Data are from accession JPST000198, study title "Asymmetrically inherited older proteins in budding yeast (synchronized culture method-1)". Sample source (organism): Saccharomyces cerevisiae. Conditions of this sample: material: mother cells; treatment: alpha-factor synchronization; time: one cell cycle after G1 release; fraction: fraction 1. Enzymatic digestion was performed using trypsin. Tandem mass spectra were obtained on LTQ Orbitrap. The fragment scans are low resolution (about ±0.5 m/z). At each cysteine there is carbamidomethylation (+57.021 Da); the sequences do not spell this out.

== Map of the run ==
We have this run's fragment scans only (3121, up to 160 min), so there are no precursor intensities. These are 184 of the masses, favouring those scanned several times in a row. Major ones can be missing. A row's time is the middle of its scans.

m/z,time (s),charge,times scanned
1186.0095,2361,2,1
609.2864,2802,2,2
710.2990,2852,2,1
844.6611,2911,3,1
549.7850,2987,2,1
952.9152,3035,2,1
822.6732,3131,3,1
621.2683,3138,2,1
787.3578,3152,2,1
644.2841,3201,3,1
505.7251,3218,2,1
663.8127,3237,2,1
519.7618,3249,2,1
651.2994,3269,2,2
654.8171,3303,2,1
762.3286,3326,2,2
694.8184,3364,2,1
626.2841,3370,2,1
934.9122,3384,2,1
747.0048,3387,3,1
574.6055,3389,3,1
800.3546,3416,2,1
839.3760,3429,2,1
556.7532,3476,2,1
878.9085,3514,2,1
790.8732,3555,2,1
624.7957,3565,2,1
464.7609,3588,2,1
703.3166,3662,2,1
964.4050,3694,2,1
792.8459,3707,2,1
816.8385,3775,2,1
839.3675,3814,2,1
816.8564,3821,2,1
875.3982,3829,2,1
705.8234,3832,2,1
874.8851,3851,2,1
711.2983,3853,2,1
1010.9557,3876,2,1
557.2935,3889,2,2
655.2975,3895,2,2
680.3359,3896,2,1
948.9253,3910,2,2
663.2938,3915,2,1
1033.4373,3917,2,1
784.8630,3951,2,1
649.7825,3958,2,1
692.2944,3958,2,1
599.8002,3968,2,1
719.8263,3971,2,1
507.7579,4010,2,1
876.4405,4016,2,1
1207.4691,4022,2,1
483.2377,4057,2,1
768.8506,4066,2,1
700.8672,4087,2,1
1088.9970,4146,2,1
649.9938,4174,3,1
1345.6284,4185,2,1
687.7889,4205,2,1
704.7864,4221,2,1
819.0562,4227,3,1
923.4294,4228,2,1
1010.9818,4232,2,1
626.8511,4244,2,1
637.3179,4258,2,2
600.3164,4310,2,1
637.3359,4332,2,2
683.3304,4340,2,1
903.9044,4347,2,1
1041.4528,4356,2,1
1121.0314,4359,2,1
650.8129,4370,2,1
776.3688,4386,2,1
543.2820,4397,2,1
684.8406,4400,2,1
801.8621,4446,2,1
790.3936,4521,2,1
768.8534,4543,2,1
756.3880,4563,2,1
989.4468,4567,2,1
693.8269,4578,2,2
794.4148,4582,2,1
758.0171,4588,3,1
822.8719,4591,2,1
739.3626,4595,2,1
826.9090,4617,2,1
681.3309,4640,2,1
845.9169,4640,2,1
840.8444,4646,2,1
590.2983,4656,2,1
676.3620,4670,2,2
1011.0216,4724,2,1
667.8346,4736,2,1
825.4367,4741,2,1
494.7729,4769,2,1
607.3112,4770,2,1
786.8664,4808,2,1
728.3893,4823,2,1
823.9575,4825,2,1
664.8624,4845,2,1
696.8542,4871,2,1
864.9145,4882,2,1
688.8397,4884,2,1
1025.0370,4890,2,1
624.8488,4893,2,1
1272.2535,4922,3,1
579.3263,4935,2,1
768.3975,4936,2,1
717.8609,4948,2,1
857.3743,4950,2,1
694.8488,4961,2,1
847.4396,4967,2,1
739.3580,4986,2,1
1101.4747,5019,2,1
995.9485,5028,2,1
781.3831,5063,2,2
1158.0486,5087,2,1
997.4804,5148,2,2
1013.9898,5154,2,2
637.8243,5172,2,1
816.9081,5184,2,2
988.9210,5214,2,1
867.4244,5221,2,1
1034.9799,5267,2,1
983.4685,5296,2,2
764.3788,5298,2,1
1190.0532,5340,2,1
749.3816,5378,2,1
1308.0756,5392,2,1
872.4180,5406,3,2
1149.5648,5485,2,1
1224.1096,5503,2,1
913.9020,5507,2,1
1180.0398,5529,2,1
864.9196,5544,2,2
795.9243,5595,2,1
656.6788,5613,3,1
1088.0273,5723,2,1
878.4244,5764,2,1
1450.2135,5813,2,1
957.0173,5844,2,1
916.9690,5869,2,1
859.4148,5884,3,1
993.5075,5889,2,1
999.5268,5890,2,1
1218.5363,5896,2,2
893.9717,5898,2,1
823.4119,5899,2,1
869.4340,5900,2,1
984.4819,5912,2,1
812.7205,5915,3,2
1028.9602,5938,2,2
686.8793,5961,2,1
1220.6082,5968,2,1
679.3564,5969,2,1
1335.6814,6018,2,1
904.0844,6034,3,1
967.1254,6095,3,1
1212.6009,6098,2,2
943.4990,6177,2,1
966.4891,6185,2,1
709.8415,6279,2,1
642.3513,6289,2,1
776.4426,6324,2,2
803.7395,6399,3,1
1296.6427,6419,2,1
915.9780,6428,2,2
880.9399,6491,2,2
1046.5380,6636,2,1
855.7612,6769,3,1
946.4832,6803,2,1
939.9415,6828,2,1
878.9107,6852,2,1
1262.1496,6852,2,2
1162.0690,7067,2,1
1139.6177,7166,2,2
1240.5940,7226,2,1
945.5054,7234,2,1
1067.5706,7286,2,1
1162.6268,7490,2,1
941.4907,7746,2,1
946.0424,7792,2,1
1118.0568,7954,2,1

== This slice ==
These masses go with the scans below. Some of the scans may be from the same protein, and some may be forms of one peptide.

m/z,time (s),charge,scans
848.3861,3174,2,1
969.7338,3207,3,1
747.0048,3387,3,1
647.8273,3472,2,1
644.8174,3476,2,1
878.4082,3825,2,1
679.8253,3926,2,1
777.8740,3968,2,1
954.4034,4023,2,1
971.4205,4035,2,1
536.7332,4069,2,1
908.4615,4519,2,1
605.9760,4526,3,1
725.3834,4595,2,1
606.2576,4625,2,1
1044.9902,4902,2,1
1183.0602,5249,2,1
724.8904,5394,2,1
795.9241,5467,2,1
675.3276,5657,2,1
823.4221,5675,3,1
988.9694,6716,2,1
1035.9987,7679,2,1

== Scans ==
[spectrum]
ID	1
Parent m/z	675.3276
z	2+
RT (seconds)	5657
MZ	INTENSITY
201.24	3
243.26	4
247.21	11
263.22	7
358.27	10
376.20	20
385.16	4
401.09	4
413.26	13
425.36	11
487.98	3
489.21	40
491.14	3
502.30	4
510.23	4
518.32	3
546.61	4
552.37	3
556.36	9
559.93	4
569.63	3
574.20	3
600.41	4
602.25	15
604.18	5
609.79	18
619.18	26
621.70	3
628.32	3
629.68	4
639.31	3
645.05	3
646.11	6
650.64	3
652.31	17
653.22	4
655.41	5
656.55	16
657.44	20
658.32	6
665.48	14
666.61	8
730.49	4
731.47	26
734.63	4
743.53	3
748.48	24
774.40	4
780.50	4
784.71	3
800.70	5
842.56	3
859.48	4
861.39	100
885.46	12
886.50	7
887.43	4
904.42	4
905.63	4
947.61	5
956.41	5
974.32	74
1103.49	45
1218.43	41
Top hit: YEPTQEIIEDI [99%]
From: Myo-inositol transporter 1 (ITR1, P30605)
Ions assigned:
247.21 y2
358.27 y3-H2O
376.20 y3
489.21 y4
491.14 b4
602.25 y5 or b5-NH3
619.18 b5
731.47 y6
748.48 b6
859.48 y7
861.39 b7
956.41 b8-H2O
974.32 b8
1103.49 b9
1218.43 b10

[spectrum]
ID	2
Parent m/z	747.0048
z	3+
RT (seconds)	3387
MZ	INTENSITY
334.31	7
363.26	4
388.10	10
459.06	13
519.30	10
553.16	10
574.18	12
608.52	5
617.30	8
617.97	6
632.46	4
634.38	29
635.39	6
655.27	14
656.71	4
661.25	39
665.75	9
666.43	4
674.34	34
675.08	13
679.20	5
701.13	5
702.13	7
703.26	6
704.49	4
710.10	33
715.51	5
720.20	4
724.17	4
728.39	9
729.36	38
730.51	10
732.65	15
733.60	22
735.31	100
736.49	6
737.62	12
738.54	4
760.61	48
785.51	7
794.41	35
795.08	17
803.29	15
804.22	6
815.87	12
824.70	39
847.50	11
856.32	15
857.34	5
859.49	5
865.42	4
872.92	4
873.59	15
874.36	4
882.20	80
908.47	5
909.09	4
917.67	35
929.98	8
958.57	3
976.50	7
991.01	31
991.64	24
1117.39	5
Top hit: EEFADQTANEKENVDGVESK [99%]
From: ISWI chromatin-remodeling complex ATPase ISW1 (ISW1, P38144)
Ions assigned:
363.26 y3
388.10 b3-H2O
459.06 b4-H2O
519.30 y5
553.16 y10 2+
574.18 b5-H2O
617.30 y11 2+ or y6-NH3
632.46 b11 2+
634.38 y6
635.39 y6 13C
661.25 y18 3+
674.34 y12 2+
710.10 y13 2+
720.20 b6
733.60 y7
760.61 y14 2+
794.41 b14-H2O 2+
803.29 b7-H2O or b14 2+
824.70 y15 2+
847.50 y8
882.20 y16 2+
917.67 y17 2+
929.98 b17-H2O 2+
976.50 y9
991.01 y18 2+

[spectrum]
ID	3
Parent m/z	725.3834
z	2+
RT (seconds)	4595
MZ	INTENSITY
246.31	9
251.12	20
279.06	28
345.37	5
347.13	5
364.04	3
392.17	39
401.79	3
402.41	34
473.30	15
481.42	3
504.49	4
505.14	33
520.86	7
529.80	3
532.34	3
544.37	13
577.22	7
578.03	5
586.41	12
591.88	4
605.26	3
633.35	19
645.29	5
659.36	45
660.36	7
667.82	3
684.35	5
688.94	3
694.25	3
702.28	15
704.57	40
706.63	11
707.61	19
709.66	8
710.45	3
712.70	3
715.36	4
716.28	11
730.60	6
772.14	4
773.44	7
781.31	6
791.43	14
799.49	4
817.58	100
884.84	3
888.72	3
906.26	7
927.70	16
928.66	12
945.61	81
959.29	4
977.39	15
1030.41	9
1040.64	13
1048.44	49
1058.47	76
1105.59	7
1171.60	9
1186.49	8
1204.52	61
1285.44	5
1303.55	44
Top hit: DYILQSADAAGVVK [99%]
From: Protein GCN20 (GCN20, P43535)
Ions assigned:
246.31 y2
251.12 a2
279.06 b2
345.37 y3
392.17 b3
402.41 y4
473.30 y5
505.14 b4
529.80 y11 2+
544.37 y6
586.41 y12 2+
605.26 a5
633.35 b5
659.36 y7
660.36 y7 13C
667.82 y13 2+
702.28 b6-H2O
716.28 p-H2O 2+
773.44 b7-H2O
791.43 b7
799.49 y9-H2O
817.58 y9
906.26 b8
945.61 y10
977.39 b9
1030.41 b10-H2O
1040.64 y11-H2O
1048.44 b10
1058.47 y11
1105.59 b11
1171.60 y12
1186.49 b12-H2O
1204.52 b12
1303.55 b13

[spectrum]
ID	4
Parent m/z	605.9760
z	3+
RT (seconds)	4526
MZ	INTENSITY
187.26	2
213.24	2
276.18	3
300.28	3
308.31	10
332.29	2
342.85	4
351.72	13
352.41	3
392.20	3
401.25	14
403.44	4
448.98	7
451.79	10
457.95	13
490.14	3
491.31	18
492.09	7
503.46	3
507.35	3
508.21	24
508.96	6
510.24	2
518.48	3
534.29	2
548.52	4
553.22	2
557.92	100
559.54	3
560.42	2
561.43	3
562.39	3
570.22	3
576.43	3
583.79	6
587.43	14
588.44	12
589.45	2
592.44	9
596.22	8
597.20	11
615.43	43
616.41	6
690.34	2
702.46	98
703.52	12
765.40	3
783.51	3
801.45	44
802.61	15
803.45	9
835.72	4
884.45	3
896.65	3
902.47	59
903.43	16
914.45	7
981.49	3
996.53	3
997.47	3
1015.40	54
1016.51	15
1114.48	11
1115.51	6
Top hit: IPDYQDAVIVSPDAGGAK [90%]
From: Ribose-phosphate pyrophosphokinase 5 (PRS5, Q12265)
Ions assigned:
308.31 y7 2+ or b3-H2O
332.29 y4
351.72 y8 2+
401.25 y9 2+
403.44 y5
451.79 b8 2+
457.95 y10 2+
507.35 y11 2+
508.21 b9 2+
518.48 y6
557.92 b10 2+
592.44 b11-H2O 2+
597.20 y7-H2O
615.43 y7
616.41 y7 13C
702.46 y8
703.52 y8 13C
801.45 y9
802.61 y9 13C
884.45 b8-H2O
902.47 b8
903.43 b8 13C
914.45 y10
1015.40 b9
1016.51 b9 13C
1114.48 b10
1115.51 b10 13C

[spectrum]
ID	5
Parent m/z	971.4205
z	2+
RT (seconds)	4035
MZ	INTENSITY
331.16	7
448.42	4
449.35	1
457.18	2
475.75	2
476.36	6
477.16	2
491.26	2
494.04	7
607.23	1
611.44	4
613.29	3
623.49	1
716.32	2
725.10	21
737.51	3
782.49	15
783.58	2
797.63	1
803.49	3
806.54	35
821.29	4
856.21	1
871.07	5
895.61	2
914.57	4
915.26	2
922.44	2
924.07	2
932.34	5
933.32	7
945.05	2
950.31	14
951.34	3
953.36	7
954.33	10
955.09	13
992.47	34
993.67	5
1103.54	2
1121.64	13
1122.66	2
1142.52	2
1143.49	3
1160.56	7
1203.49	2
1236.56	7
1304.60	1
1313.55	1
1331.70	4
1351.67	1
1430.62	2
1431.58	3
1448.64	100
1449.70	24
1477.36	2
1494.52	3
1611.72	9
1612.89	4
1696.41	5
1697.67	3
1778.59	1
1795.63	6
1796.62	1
Top hit: NSEYPDDEPIGNYSDVK [99%]
From: Helicase SEN1 (SEN1, Q00416)
Ions assigned:
331.16 b3
476.36 b4-H2O
494.04 b4
611.44 y5
725.10 y13 2+ or y6
782.49 y7
783.58 y7 13C
806.54 y14 2+
821.29 b7
871.07 y15 2+
895.61 y8
914.57 y16 2+
922.44 a8
932.34 b8-H2O
933.32 b8-NH3
950.31 b8
951.34 b8 13C
992.47 y9
1103.54 y10-H2O
1121.64 y10
1122.66 y10 13C
1143.49 b10-NH3
1160.56 b10
1236.56 y11
1313.55 b12-H2O
1331.70 b12
1430.62 y13-H2O
1431.58 y13-NH3
1448.64 y13
1449.70 y13 13C
1494.52 b13
1611.72 y14
1612.89 y14 13C
1795.63 b16
1796.62 b16 13C

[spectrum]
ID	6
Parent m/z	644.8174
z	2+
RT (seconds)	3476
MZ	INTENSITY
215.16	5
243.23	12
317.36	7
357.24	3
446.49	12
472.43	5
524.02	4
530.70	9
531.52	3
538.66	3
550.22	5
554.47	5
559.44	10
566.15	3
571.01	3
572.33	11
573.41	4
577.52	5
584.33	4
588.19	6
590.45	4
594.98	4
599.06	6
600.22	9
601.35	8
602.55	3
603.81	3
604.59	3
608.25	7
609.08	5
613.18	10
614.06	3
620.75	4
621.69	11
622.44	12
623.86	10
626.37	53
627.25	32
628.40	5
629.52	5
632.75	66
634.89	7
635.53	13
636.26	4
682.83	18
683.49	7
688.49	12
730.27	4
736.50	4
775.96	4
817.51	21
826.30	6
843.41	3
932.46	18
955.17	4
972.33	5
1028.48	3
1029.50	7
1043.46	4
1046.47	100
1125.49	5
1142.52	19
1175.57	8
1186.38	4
Top hit: IENDEELEAVK [99%]
From: Protein BFR2 (BFR2, Q06631)
Ions assigned:
215.16 a2
243.23 b2
317.36 y3
357.24 b3
446.49 y4
524.02 y9 2+
559.44 y5
584.33 b5-NH3
601.35 b5
688.49 y6
730.27 b6
817.51 y7
843.41 b7
932.46 y8
1028.48 y9-H2O
1029.50 y9-NH3
1043.46 b9
1046.47 y9
1125.49 b10-NH3
1142.52 b10
1175.57 y10

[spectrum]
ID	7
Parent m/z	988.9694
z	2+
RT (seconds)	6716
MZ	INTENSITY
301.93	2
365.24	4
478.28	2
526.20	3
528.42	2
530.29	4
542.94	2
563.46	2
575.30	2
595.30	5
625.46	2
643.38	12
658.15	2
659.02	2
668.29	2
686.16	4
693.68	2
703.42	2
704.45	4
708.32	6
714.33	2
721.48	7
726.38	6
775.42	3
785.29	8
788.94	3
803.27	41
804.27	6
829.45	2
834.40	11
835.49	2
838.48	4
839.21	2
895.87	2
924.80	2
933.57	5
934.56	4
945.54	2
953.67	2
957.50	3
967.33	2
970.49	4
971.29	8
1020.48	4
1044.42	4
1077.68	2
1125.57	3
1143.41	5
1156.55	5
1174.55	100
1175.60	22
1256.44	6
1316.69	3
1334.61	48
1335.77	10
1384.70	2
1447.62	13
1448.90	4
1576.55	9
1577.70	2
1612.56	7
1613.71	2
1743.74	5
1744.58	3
Top hit: DADVELCPGSVIQDLMSK [99%]
From: Mannan polymerase I complex VAN1 subunit (VAN1, P23642)
Ions assigned:
365.24 y3
478.28 y4
575.30 y5-H2O
643.38 b6
721.48 y6
775.42 a7
785.29 b7-H2O
788.94 y14 2+
803.27 b7
804.27 b7 13C
834.40 y7
835.49 y7 13C
838.48 y15 2+
933.57 y8
957.50 b9
1020.48 y9
1044.42 b10
1077.68 y10
1125.57 b11-H2O
1143.41 b11
1156.55 y11-H2O
1174.55 y11
1175.60 y11 13C
1256.44 b12
1316.69 y12-H2O
1334.61 y12
1335.77 y12 13C
1384.70 b13
1447.62 y13
1576.55 y14
1577.70 y14 13C
1612.56 b15
1613.71 b15 13C
1743.74 b16
1744.58 b16 13C

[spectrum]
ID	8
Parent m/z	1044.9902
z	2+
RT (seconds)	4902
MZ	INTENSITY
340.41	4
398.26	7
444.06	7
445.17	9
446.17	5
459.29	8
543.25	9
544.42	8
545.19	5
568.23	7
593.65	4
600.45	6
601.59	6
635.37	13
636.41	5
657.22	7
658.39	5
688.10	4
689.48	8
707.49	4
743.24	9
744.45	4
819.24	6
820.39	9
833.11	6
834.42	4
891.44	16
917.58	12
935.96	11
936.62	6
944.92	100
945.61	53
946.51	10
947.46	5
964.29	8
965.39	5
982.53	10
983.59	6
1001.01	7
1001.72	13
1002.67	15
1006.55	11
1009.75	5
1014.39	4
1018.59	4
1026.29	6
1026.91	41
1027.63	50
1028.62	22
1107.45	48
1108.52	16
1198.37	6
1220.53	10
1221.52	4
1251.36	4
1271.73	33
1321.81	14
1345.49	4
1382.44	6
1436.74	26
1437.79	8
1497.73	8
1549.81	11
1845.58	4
Top hit: EAPAGNIDTITDAMTESQPK [99%]
From: Sister chromatid cohesion protein 1 (MCD1, Q12158)
Ions assigned:
398.26 a5
459.29 y4
635.37 b7-H2O
689.48 y6
820.39 y7
891.44 y8
935.96 y18-H2O 2+
944.92 y18 2+
982.53 b10
983.59 b10 13C
1006.55 y9
1107.45 y10
1108.52 y10 13C
1220.53 y11
1221.52 y11 13C
1321.81 y12
1436.74 y13
1437.79 y13 13C
1549.81 y14

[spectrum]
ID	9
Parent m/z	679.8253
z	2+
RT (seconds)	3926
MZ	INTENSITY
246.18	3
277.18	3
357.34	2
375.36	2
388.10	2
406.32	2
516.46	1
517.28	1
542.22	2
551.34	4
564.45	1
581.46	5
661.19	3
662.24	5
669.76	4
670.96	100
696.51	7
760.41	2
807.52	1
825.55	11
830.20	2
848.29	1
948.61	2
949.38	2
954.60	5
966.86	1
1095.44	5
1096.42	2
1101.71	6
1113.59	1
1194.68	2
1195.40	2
Top hit: QEFEEDSLEVK[Label:13C(6)] [99%]
From: Protein GCN20 (GCN20, P43535)
Ions assigned:
551.34 y9 2+
581.46 y5
670.96 p-H2O 2+
696.51 y6
760.41 b6-H2O
807.52 y7-H2O
825.55 y7
954.60 y8
1101.71 y9

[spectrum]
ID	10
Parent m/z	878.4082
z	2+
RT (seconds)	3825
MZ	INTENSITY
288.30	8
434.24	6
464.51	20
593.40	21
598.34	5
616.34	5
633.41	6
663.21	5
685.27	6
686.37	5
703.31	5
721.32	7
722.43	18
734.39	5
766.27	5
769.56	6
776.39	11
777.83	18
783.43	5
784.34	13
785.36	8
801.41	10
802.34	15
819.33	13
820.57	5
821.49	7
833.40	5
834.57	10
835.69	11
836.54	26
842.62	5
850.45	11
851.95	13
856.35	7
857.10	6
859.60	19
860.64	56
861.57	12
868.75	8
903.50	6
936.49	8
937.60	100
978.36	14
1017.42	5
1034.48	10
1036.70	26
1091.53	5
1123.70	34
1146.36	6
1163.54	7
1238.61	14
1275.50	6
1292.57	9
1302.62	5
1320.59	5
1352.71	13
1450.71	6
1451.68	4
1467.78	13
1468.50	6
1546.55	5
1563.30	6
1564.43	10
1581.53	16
Top hit: NSSDNDSVTNEEGLIR[Label:13C(6)] [99%]
From: Protein SOF1 (SOF1, P33750)
Ions assigned:
464.51 y4
593.40 y5
616.34 b6-NH3
633.41 b6
703.31 b7-NH3
722.43 y6
734.39 y13 2+
777.83 y14 2+
801.41 b8-H2O
802.34 b8-NH3
819.33 b8
821.49 y15 2+
836.54 y7
903.50 b9-NH3
937.60 y8
1017.42 b10-NH3
1034.48 b10
1036.70 y9
1123.70 y10
1163.54 b11
1238.61 y11
1275.50 b12-NH3
1292.57 b12
1352.71 y12
1450.71 y13-NH3
1451.68 y13-NH3 13C
1467.78 y13

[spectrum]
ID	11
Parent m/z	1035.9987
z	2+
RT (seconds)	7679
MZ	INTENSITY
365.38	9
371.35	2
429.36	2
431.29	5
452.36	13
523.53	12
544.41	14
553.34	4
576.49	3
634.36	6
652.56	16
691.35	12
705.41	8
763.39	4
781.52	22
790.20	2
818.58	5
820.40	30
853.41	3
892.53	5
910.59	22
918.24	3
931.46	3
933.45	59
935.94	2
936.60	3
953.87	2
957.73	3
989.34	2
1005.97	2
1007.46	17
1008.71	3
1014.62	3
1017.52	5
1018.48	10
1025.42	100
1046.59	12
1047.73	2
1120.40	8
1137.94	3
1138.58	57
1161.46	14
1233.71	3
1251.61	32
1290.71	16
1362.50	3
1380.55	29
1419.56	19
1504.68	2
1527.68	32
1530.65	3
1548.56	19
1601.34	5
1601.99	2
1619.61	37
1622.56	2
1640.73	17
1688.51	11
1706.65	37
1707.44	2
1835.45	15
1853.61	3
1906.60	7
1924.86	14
Top hit: DPAFLFEILDEEEASFAK [99%]
From: Alanine--tRNA ligase, mitochondrial (ALA1, P40825)
Ions assigned:
365.38 y3
431.29 b4
452.36 y4
523.53 y5
544.41 b5
634.36 y6-H2O
652.56 y6
691.35 b6
763.39 y7-H2O
781.52 y7
820.40 b7
892.53 y8-H2O
910.59 y8
933.45 b8
1007.46 y9-H2O
1018.48 a9
1025.42 y9
1046.59 b9
1047.73 b9 13C
1120.40 y10-H2O
1138.58 y10
1161.46 b10
1233.71 y11-H2O
1251.61 y11
1290.71 b11
1362.50 y12-H2O
1380.55 y12
1419.56 b12
1527.68 y13
1530.65 b13-H2O
1548.56 b13
1619.61 b14
1640.73 y14
1706.65 b15
1924.86 b17

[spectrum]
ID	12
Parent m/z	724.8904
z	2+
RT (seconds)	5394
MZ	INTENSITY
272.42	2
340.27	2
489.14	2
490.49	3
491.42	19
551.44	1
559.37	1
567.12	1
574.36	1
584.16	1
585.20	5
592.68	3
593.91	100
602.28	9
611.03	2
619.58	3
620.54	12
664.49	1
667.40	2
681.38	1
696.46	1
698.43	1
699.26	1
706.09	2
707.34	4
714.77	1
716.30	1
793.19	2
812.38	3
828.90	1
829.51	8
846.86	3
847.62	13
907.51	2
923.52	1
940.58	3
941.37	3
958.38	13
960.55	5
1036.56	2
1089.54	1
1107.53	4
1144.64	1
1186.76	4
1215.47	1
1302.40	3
Top hit: DFPEINIEPQLK[Label:13C(6)] [99%]
From: Probable electron transfer flavoprotein subunit beta (CIR1, P42940)
Ions assigned:
491.42 y4
593.91 y10 2+
602.28 b5
620.54 y5
667.40 y11 2+
812.38 b7-NH3
847.62 y7
940.58 b8-H2O
941.37 b8-NH3
958.38 b8
960.55 y8
1186.76 y10

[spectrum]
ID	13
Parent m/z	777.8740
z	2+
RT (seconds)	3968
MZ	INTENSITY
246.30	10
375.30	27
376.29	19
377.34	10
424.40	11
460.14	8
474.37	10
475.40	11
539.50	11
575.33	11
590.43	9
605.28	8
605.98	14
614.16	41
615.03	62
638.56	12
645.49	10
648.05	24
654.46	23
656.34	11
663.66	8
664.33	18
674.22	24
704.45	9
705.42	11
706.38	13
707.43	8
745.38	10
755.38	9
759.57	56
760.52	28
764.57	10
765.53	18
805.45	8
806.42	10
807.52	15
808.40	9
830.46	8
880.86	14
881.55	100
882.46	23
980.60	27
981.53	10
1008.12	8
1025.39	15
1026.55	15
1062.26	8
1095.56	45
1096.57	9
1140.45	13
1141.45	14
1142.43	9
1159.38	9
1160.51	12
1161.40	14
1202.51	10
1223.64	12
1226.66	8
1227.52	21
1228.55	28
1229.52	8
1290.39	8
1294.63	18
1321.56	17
Top hit: MEAQDVVQDDALSK[Label:13C(6)] [99%]
From: Ataxin-10 homolog (CTR86, P25355)
Ions assigned:
424.40 y4
460.14 b4
539.50 y5 or y10-H2O 2+
575.33 b5
648.05 y12 2+
654.46 y6
656.34 b6-H2O
674.22 b6
755.38 b7-H2O
881.55 y8
882.46 y8 13C
980.60 y9
981.53 y9 13C
1095.56 y10
1096.57 y10 13C
1202.51 b11
1223.64 y11
1294.63 y12

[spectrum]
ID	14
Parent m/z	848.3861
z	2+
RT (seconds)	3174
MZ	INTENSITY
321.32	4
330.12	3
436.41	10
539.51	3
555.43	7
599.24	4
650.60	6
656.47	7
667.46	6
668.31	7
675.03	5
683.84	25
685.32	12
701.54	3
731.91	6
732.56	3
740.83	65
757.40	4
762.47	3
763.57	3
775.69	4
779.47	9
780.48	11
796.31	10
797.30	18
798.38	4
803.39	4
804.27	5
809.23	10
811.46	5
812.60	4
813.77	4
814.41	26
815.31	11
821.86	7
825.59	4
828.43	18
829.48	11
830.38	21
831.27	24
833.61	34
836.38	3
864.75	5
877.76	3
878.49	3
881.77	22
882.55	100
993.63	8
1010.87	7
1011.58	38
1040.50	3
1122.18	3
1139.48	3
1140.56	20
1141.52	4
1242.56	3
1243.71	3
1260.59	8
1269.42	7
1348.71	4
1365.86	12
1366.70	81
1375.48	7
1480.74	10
Top hit: TNNPEEEPETLDSSK[Label:13C(6)] [99%]
From: DNA polymerase alpha-binding protein (CTF4, Q01454)
Ions assigned:
330.12 b3
555.43 y5
656.47 y6
667.46 b6-H2O
668.31 b6-NH3
683.84 y12 2+
685.32 b6
740.83 y13 2+
796.31 b7-H2O
797.30 b7-NH3
798.38 b7-NH3 13C
814.41 b7
815.31 b7 13C
882.55 y8
993.63 y9-H2O
1011.58 y9
1040.50 b9
1140.56 y10
1141.52 b10
1348.71 y12-H2O
1366.70 y12
1480.74 y13

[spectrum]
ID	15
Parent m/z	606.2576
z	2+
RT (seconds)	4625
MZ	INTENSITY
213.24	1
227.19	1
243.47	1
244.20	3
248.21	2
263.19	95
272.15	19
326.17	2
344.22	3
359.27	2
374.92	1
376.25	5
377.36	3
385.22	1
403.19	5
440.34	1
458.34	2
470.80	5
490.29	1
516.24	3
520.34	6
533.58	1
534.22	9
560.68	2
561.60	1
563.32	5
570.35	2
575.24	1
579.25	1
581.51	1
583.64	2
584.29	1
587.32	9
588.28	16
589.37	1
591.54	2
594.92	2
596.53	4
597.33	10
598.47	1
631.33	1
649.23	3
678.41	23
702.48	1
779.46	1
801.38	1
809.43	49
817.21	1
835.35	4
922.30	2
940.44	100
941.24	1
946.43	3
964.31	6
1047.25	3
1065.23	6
Top hit: DGVMMDWETK [99%]
From: Protein arginine N-methyltransferase 2 (RMT2, Q03305)
Ions assigned:
244.20 a3
248.21 y2
272.15 b3
359.27 y3-H2O
403.19 b4
470.80 y7 2+
516.24 b5-H2O
520.34 y8 2+
534.22 b5
563.32 y4
597.33 p-H2O 2+
649.23 b6
678.41 y5
809.43 y6
835.35 b7
940.44 y7
941.24 y7 13C
946.43 b8-H2O
964.31 b8

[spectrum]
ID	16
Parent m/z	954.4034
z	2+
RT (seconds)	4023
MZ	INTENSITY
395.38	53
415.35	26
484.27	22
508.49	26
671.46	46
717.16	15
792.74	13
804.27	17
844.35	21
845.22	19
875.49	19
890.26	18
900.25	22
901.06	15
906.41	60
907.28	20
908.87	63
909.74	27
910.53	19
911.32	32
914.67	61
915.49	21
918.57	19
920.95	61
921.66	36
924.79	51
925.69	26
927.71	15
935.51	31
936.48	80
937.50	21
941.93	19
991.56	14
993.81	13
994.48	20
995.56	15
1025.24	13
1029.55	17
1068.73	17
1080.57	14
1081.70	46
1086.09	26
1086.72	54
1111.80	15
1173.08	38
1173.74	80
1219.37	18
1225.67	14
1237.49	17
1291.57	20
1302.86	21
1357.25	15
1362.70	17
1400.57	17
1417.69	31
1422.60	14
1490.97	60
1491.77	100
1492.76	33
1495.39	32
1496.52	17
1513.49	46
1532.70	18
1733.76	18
Top hit: ASGCDDESGDNEYITLR[Label:13C(6)] [99%]
From: Sister chromatid cohesion protein 1 (MCD1, Q12158)
Ions assigned:
395.38 y3
508.49 y4
671.46 y5
717.16 b7-H2O
804.27 b8-H2O
875.49 y15 2+
914.67 y7
915.49 y7 13C
994.48 b10
995.56 b10 13C
1029.55 y8
1086.72 y9
1173.74 y10
1219.37 b12-H2O
1237.49 b12
1302.86 y11
1400.57 b13
1417.69 y12
1513.49 b14
1532.70 y13

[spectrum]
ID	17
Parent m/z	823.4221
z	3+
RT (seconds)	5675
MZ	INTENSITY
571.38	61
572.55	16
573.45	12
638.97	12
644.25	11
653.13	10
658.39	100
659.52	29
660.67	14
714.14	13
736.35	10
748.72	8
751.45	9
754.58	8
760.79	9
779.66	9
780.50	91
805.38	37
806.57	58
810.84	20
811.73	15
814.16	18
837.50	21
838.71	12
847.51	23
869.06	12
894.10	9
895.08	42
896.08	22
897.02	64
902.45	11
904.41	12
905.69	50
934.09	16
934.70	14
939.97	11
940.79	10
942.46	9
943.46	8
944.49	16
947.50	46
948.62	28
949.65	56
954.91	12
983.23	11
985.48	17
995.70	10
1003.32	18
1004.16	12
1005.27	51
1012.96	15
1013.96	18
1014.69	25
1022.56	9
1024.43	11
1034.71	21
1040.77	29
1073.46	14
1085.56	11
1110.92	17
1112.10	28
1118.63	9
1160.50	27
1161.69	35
Top hit: MNPNTTGYKILSAMPGWLSGTVK selected as M+2 [45%] or anything else [55%]
From: tRNA (guanine(26)-N(2))-dimethyltransferase, mitochondrial (TRM1, P15565), if the peptide is right
Ions assigned:
847.51 y8
904.41 y17 2+
944.49 y9
1005.27 y19 2+
1160.50 b22 2+

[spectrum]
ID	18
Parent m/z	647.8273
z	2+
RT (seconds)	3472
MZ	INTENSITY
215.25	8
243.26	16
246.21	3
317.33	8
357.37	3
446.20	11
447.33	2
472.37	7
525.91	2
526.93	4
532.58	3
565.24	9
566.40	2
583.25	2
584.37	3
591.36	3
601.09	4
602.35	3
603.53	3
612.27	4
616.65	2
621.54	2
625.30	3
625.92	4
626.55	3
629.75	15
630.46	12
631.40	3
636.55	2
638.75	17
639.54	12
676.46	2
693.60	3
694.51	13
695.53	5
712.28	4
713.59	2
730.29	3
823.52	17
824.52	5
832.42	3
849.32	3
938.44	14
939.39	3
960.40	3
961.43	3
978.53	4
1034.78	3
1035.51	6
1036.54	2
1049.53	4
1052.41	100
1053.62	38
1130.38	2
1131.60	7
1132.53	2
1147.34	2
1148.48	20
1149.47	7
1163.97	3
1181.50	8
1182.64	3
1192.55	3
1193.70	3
Relative to scan 6, this peptide measures about 6.02 Da heavier. Recurring here: scan 6's b2, b5 and b6. Moved by the same mass: that scan's y5 to 565.24, y6 to 694.51, y7 to 823.52, y8 to 938.44, y9 to 1052.41.
Top hit: IENDEELEAVK[Label:13C(6)] [99%]
From: Protein BFR2 (BFR2, Q06631)
Ions assigned:
215.25 a2
243.26 b2
472.37 b4
526.93 y9 2+
565.24 y5
566.40 y5 13C
583.25 b5-H2O
591.36 y10 2+
601.09 b5
638.75 p-H2O 2+
676.46 y6-H2O
694.51 y6
695.53 y6 13C
712.28 b6-H2O
730.29 b6
823.52 y7
824.52 y7 13C
938.44 y8
939.39 y8 13C
1035.51 y9-NH3
1036.54 y9-NH3 13C
1052.41 y9
1181.50 y10
1182.64 y10 13C

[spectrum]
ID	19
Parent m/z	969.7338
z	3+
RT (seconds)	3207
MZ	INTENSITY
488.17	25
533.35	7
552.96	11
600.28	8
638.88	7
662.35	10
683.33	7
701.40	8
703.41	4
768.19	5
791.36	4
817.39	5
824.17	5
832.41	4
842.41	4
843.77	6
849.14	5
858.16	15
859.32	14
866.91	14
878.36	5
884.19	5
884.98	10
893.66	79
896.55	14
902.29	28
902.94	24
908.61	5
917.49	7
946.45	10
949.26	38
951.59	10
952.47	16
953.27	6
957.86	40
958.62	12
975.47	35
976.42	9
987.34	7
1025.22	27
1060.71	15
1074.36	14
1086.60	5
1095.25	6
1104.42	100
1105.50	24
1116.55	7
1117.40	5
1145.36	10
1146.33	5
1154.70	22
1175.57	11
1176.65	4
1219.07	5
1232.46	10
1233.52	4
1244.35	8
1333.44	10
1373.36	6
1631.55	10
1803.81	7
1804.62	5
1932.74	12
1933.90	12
Top hit: VNEQETSAQEQEEETAEPSEENEDR [99%]
From: RNA polymerase II degradation factor 1 (DEF1, P35732)
Ions assigned:
488.17 y8 2+
533.35 y4
552.96 y9 2+
600.28 b5
638.88 y11 2+
662.35 y5
683.33 b6-H2O
701.40 b6
703.41 y12 2+
791.36 y6
832.41 y14 2+
842.41 b8-NH3
866.91 b15 2+
878.36 y7
893.66 b16-H2O 2+
896.55 y15 2+
902.29 b16 2+
957.86 b17-H2O 2+
975.47 y8
976.42 y8 13C
987.34 b9
1025.22 y17 2+
1060.71 y18 2+
1104.42 y9
1105.50 y9 13C
1116.55 b10
1117.40 b10 13C
1145.36 y20-H2O 2+
1154.70 y20 2+
1175.57 y10
1176.65 y10 13C
1219.07 y21 2+
1244.35 b11
1373.36 b12
1631.55 b14
1803.81 b16
1804.62 b16 13C
1932.74 b17
1933.90 b17 13C

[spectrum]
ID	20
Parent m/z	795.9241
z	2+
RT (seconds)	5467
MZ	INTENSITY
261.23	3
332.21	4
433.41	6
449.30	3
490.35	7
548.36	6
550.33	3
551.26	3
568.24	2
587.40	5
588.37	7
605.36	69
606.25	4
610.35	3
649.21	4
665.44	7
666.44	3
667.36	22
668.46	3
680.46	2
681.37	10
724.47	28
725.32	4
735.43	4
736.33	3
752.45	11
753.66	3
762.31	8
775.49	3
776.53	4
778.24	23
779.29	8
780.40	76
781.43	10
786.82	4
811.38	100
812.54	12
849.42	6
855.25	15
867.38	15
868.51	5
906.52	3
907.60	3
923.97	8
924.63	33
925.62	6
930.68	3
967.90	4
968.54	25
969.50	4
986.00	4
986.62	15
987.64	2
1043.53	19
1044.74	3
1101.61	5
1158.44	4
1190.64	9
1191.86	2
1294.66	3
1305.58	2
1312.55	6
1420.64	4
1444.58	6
Top hit: no confident match

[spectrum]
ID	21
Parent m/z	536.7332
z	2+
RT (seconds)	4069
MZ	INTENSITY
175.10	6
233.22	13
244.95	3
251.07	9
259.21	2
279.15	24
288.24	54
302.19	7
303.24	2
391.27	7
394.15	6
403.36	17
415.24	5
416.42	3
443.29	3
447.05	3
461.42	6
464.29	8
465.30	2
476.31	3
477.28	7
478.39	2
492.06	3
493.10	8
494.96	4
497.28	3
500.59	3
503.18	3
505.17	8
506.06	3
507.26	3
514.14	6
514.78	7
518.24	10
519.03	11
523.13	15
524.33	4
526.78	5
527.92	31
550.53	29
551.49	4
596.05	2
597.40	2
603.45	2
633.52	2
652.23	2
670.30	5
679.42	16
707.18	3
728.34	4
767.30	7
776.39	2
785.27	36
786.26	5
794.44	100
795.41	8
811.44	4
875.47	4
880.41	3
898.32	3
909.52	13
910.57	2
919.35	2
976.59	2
Top hit: YDDEFDIR [99%]
From: AP-3 complex subunit beta (APL6, P46682)
Ions assigned:
175.10 y1
251.07 a2
279.15 b2
288.24 y2
394.15 b3
403.36 y3
505.17 b4-H2O
506.06 b4-H2O 13C
523.13 b4
524.33 b4 13C
527.92 p-H2O 2+
550.53 y4
551.49 y4 13C
652.23 b5-H2O
670.30 b5
679.42 y5
767.30 b6-H2O
776.39 y6-H2O
785.27 b6
786.26 b6 13C
794.44 y6
795.41 y6 13C
880.41 b7-H2O
898.32 b7
909.52 y7
910.57 y7 13C

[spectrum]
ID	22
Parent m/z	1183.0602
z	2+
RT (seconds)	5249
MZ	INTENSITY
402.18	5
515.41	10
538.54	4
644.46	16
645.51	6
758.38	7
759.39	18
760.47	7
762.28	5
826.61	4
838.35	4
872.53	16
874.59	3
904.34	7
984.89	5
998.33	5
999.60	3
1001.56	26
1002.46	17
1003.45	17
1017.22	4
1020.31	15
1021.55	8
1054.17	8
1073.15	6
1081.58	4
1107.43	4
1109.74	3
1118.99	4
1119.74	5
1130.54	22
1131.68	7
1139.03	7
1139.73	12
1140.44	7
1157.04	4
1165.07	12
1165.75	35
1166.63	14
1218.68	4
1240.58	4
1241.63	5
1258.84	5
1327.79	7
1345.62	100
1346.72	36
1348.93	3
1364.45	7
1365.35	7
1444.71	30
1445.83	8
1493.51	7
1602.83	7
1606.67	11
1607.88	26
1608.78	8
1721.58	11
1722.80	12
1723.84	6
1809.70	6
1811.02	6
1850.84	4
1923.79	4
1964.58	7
Top hit: LQEANSDYVSQEEIDELVQR [99%]
From: GTP-binding protein RHO5 (RHO5, P53879)
Ions assigned:
402.18 y3
515.41 y4
644.46 y5
645.51 y5 13C
758.38 b7
759.39 y6
760.47 y6 13C
872.53 y7
904.34 b8-NH3
1001.56 y8
1003.45 b9-NH3
1020.31 b9
1107.43 b10
1130.54 y9
1131.68 y9 13C
1218.68 b11-NH3
1240.58 y10-H2O
1241.63 y10-NH3
1327.79 y11-H2O
1345.62 y11
1346.72 y11 13C
1364.45 b12
1365.35 b12 13C
1444.71 y12
1445.83 y12 13C
1493.51 b13
1606.67 b14
1607.88 y13
1608.78 y13 13C
1721.58 b15
1809.70 y15
1850.84 b16
1923.79 y16

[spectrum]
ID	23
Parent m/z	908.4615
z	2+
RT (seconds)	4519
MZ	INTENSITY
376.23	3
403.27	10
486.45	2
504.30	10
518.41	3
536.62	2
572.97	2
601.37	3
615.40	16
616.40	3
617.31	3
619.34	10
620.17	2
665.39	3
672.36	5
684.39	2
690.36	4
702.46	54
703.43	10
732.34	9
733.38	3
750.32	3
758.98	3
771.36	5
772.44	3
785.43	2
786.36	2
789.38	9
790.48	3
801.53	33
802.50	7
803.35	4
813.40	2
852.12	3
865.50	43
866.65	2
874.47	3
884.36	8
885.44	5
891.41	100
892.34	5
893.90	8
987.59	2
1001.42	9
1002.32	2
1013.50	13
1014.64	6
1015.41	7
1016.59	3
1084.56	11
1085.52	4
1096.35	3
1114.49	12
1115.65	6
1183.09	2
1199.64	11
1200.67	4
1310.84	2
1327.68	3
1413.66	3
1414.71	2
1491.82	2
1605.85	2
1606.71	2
Same neutral mass as scan 4, at another charge and at about the same time. The peaks in common include that scan's b9, b10, y5, y6, y7, y8 and y9.
Top hit: IPDYQDAVIVSPDAGGAK [99%]
From: Ribose-phosphate pyrophosphokinase 5 (PRS5, Q12265)
Ions assigned:
403.27 y5
518.41 y6
615.40 y7
616.40 y7 13C
684.39 y8-H2O
702.46 y8
703.43 y8 13C
732.34 b6
733.38 b6 13C
785.43 b7-H2O
801.53 y9
802.50 y9 13C
852.12 y17 2+
874.47 a8
884.36 b8-H2O
987.59 a9
1013.50 y11
1014.64 y11 13C
1015.41 b9
1016.59 b9 13C
1084.56 y12
1085.52 y12 13C
1114.49 b10
1115.65 b10 13C
1199.64 y13
1200.67 y13 13C
1327.68 y14
1413.66 b13
1414.71 b13 13C

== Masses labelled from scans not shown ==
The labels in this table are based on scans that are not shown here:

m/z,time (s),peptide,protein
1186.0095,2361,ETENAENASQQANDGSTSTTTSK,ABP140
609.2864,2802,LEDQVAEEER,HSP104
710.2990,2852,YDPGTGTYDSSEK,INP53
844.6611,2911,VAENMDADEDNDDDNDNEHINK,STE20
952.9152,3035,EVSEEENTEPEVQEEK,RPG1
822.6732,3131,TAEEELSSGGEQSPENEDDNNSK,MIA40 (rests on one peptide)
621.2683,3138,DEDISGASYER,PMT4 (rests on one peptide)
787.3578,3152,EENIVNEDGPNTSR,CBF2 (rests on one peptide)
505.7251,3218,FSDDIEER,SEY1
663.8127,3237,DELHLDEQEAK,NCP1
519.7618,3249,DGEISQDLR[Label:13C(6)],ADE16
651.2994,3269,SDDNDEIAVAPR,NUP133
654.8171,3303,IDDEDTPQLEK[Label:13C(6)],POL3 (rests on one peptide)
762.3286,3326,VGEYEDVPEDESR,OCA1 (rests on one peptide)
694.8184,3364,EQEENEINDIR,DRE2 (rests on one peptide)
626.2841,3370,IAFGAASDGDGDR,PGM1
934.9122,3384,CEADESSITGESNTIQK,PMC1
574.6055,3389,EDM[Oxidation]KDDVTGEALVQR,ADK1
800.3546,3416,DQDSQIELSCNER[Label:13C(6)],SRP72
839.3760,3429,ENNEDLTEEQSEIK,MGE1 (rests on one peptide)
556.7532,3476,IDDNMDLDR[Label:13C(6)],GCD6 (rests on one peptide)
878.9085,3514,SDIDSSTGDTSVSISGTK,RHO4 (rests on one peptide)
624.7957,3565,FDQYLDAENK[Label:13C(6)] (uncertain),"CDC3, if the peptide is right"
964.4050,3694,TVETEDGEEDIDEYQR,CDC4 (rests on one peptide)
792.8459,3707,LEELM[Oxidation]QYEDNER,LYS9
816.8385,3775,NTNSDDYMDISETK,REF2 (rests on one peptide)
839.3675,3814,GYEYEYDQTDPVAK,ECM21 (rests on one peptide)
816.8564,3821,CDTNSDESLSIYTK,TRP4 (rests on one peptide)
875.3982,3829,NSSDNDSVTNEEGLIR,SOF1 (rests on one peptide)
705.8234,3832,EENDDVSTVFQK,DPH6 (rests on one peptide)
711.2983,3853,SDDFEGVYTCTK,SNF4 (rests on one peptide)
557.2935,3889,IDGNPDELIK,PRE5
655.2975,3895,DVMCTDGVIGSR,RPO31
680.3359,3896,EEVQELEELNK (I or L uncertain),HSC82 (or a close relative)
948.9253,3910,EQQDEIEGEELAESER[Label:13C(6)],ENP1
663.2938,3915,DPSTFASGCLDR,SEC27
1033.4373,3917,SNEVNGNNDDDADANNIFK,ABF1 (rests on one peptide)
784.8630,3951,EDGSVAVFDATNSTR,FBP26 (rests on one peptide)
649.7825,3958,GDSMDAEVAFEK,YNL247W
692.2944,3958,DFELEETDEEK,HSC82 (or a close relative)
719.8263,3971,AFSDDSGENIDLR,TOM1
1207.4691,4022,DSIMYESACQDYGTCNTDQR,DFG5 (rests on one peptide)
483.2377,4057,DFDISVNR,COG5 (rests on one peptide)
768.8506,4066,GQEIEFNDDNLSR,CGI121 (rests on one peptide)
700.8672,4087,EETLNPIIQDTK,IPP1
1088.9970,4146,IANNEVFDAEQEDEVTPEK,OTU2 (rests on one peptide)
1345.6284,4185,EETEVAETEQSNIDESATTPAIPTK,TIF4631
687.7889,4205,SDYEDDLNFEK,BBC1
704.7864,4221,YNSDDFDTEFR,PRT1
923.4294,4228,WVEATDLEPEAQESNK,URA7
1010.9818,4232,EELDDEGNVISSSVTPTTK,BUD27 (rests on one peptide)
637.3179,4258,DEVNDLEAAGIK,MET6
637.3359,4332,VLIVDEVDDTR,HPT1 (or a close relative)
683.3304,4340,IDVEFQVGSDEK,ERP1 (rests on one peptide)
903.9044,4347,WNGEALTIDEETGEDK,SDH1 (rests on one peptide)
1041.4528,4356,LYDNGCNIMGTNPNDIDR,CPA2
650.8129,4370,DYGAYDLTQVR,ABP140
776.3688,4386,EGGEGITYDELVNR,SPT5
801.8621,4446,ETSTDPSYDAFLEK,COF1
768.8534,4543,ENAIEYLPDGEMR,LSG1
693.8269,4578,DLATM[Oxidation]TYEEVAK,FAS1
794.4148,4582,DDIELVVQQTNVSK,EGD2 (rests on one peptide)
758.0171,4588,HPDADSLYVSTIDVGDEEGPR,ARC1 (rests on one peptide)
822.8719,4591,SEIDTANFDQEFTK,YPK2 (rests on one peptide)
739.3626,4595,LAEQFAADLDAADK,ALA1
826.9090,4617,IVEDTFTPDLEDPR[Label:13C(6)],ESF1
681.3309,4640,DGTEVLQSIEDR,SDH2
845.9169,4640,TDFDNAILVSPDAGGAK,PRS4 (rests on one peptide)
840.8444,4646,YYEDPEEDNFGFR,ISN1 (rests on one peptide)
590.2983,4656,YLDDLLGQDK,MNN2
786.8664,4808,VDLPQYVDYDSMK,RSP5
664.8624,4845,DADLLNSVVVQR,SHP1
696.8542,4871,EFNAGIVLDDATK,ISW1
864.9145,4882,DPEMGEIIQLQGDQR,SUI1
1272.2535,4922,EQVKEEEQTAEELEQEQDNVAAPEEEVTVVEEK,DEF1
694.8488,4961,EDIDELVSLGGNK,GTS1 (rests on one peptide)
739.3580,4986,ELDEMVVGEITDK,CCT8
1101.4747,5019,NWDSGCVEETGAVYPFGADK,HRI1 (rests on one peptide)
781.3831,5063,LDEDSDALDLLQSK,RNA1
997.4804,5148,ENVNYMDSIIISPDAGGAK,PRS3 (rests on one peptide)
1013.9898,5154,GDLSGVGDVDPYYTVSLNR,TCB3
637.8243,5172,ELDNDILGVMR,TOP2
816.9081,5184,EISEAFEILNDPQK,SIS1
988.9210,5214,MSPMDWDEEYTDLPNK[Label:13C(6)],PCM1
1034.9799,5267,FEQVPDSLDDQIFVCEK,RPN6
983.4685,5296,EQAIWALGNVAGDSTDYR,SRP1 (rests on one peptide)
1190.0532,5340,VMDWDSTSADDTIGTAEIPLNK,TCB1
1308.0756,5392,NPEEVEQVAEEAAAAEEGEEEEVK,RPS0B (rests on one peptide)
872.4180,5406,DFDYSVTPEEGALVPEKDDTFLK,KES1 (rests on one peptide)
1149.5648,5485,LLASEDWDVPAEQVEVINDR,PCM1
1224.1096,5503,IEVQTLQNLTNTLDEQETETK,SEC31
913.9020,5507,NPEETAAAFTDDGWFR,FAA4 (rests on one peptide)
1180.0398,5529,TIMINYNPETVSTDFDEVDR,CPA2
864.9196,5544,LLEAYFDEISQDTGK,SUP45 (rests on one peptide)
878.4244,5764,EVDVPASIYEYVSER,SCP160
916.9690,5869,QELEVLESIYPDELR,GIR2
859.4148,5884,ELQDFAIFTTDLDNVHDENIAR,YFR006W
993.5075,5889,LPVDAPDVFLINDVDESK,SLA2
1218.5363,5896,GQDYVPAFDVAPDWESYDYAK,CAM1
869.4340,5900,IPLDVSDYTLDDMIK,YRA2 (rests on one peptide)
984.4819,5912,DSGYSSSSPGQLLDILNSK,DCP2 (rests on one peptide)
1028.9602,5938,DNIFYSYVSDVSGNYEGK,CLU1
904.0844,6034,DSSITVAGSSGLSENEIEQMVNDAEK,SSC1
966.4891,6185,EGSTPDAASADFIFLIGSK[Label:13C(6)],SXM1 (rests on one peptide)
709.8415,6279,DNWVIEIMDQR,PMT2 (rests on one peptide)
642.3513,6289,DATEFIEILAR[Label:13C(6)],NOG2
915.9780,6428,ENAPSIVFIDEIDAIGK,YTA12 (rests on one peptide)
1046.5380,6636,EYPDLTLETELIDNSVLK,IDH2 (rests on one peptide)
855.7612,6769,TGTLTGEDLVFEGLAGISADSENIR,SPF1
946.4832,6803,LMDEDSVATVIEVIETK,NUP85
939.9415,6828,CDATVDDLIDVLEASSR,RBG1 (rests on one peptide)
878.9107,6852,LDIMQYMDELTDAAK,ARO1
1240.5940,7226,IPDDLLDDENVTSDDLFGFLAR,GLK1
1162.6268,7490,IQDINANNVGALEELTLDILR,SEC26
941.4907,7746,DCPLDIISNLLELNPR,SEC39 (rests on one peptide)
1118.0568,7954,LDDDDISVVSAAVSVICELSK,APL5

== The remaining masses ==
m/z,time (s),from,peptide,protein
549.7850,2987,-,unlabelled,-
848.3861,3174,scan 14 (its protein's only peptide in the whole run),TNNPEEEPETLDSSK[Label:13C(6)],CTF4 (rests on one peptide)
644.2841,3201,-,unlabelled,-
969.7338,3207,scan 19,VNEQETSAQEQEEETAEPSEENEDR,DEF1
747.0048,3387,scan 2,EEFADQTANEKENVDGVESK,ISW1
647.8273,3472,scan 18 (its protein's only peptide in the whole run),IENDEELEAVK[Label:13C(6)],BFR2 (rests on one peptide)
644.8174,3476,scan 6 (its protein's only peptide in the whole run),IENDEELEAVK,BFR2 (rests on one peptide)
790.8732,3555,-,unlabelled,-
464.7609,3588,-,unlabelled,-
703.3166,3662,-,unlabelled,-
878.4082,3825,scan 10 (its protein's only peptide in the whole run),NSSDNDSVTNEEGLIR[Label:13C(6)],SOF1 (rests on one peptide)
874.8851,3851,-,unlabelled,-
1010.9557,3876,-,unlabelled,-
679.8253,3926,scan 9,QEFEEDSLEVK[Label:13C(6)],GCN20
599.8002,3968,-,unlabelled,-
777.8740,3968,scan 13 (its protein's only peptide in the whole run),MEAQDVVQDDALSK[Label:13C(6)],CTR86 (rests on one peptide)
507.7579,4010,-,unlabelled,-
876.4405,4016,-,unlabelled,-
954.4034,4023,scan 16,ASGCDDESGDNEYITLR[Label:13C(6)],MCD1
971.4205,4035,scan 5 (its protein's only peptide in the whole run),NSEYPDDEPIGNYSDVK,SEN1 (rests on one peptide)
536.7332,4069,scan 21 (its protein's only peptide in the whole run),YDDEFDIR,APL6 (rests on one peptide)
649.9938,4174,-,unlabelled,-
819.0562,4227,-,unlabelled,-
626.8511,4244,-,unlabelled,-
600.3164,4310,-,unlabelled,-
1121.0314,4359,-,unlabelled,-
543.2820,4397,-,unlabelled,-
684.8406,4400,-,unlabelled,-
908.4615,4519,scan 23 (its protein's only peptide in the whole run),IPDYQDAVIVSPDAGGAK,PRS5 (rests on one peptide)
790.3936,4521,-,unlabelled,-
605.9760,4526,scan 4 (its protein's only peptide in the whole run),IPDYQDAVIVSPDAGGAK,PRS5 (rests on one peptide)
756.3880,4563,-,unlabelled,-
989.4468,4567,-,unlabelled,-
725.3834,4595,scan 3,DYILQSADAAGVVK,GCN20
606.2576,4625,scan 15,DGVMMDWETK,RMT2
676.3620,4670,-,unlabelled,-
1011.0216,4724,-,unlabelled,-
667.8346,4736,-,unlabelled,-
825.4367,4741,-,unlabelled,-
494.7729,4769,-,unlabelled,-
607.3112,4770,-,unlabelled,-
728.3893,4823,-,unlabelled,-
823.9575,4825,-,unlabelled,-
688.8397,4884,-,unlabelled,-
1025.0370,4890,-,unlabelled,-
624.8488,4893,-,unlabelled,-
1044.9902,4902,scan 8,EAPAGNIDTITDAMTESQPK,MCD1
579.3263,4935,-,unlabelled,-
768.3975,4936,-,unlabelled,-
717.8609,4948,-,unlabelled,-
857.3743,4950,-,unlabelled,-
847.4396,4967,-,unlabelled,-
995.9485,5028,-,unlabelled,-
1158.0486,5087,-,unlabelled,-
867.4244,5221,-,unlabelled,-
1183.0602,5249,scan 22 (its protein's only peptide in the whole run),LQEANSDYVSQEEIDELVQR,RHO5 (rests on one peptide)
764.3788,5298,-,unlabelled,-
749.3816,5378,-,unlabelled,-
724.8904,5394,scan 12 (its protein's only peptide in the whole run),DFPEINIEPQLK[Label:13C(6)],CIR1 (rests on one peptide)
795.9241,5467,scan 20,unlabelled,-
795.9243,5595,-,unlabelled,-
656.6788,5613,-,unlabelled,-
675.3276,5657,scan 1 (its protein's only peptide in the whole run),YEPTQEIIEDI,ITR1 (rests on one peptide)
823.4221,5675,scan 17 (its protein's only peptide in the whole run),MNPNTTGYKILSAMPGWLSGTVK selected as M+2 (only a guess),"TRM1, if the peptide is right (rests on one peptide)"
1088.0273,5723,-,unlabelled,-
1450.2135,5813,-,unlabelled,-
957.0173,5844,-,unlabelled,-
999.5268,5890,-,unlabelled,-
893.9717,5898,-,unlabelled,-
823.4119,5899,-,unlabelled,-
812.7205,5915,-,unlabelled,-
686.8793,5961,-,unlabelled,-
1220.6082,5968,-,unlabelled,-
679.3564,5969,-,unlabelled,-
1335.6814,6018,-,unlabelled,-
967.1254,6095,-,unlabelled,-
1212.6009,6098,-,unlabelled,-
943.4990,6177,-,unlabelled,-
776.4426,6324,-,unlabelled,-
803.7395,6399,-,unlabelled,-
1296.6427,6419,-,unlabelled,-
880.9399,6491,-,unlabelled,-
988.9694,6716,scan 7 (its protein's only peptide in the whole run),DADVELCPGSVIQDLMSK,VAN1 (rests on one peptide)
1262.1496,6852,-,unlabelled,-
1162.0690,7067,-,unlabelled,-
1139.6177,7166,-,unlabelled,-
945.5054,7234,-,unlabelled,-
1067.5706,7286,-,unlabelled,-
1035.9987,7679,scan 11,DPAFLFEILDEEEASFAK,ALA1
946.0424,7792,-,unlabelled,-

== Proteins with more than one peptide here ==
- Scans 3 and 9: 2 peptides of Protein GCN20 (GCN20, P43535). These scans cover residues 305-315 and 737-750 of its 752 residues.
- Scans 8 and 16: 2 peptides of Sister chromatid cohesion protein 1 (MCD1, Q12158). These scans cover residues 53-69 and 291-310 of its 566 residues.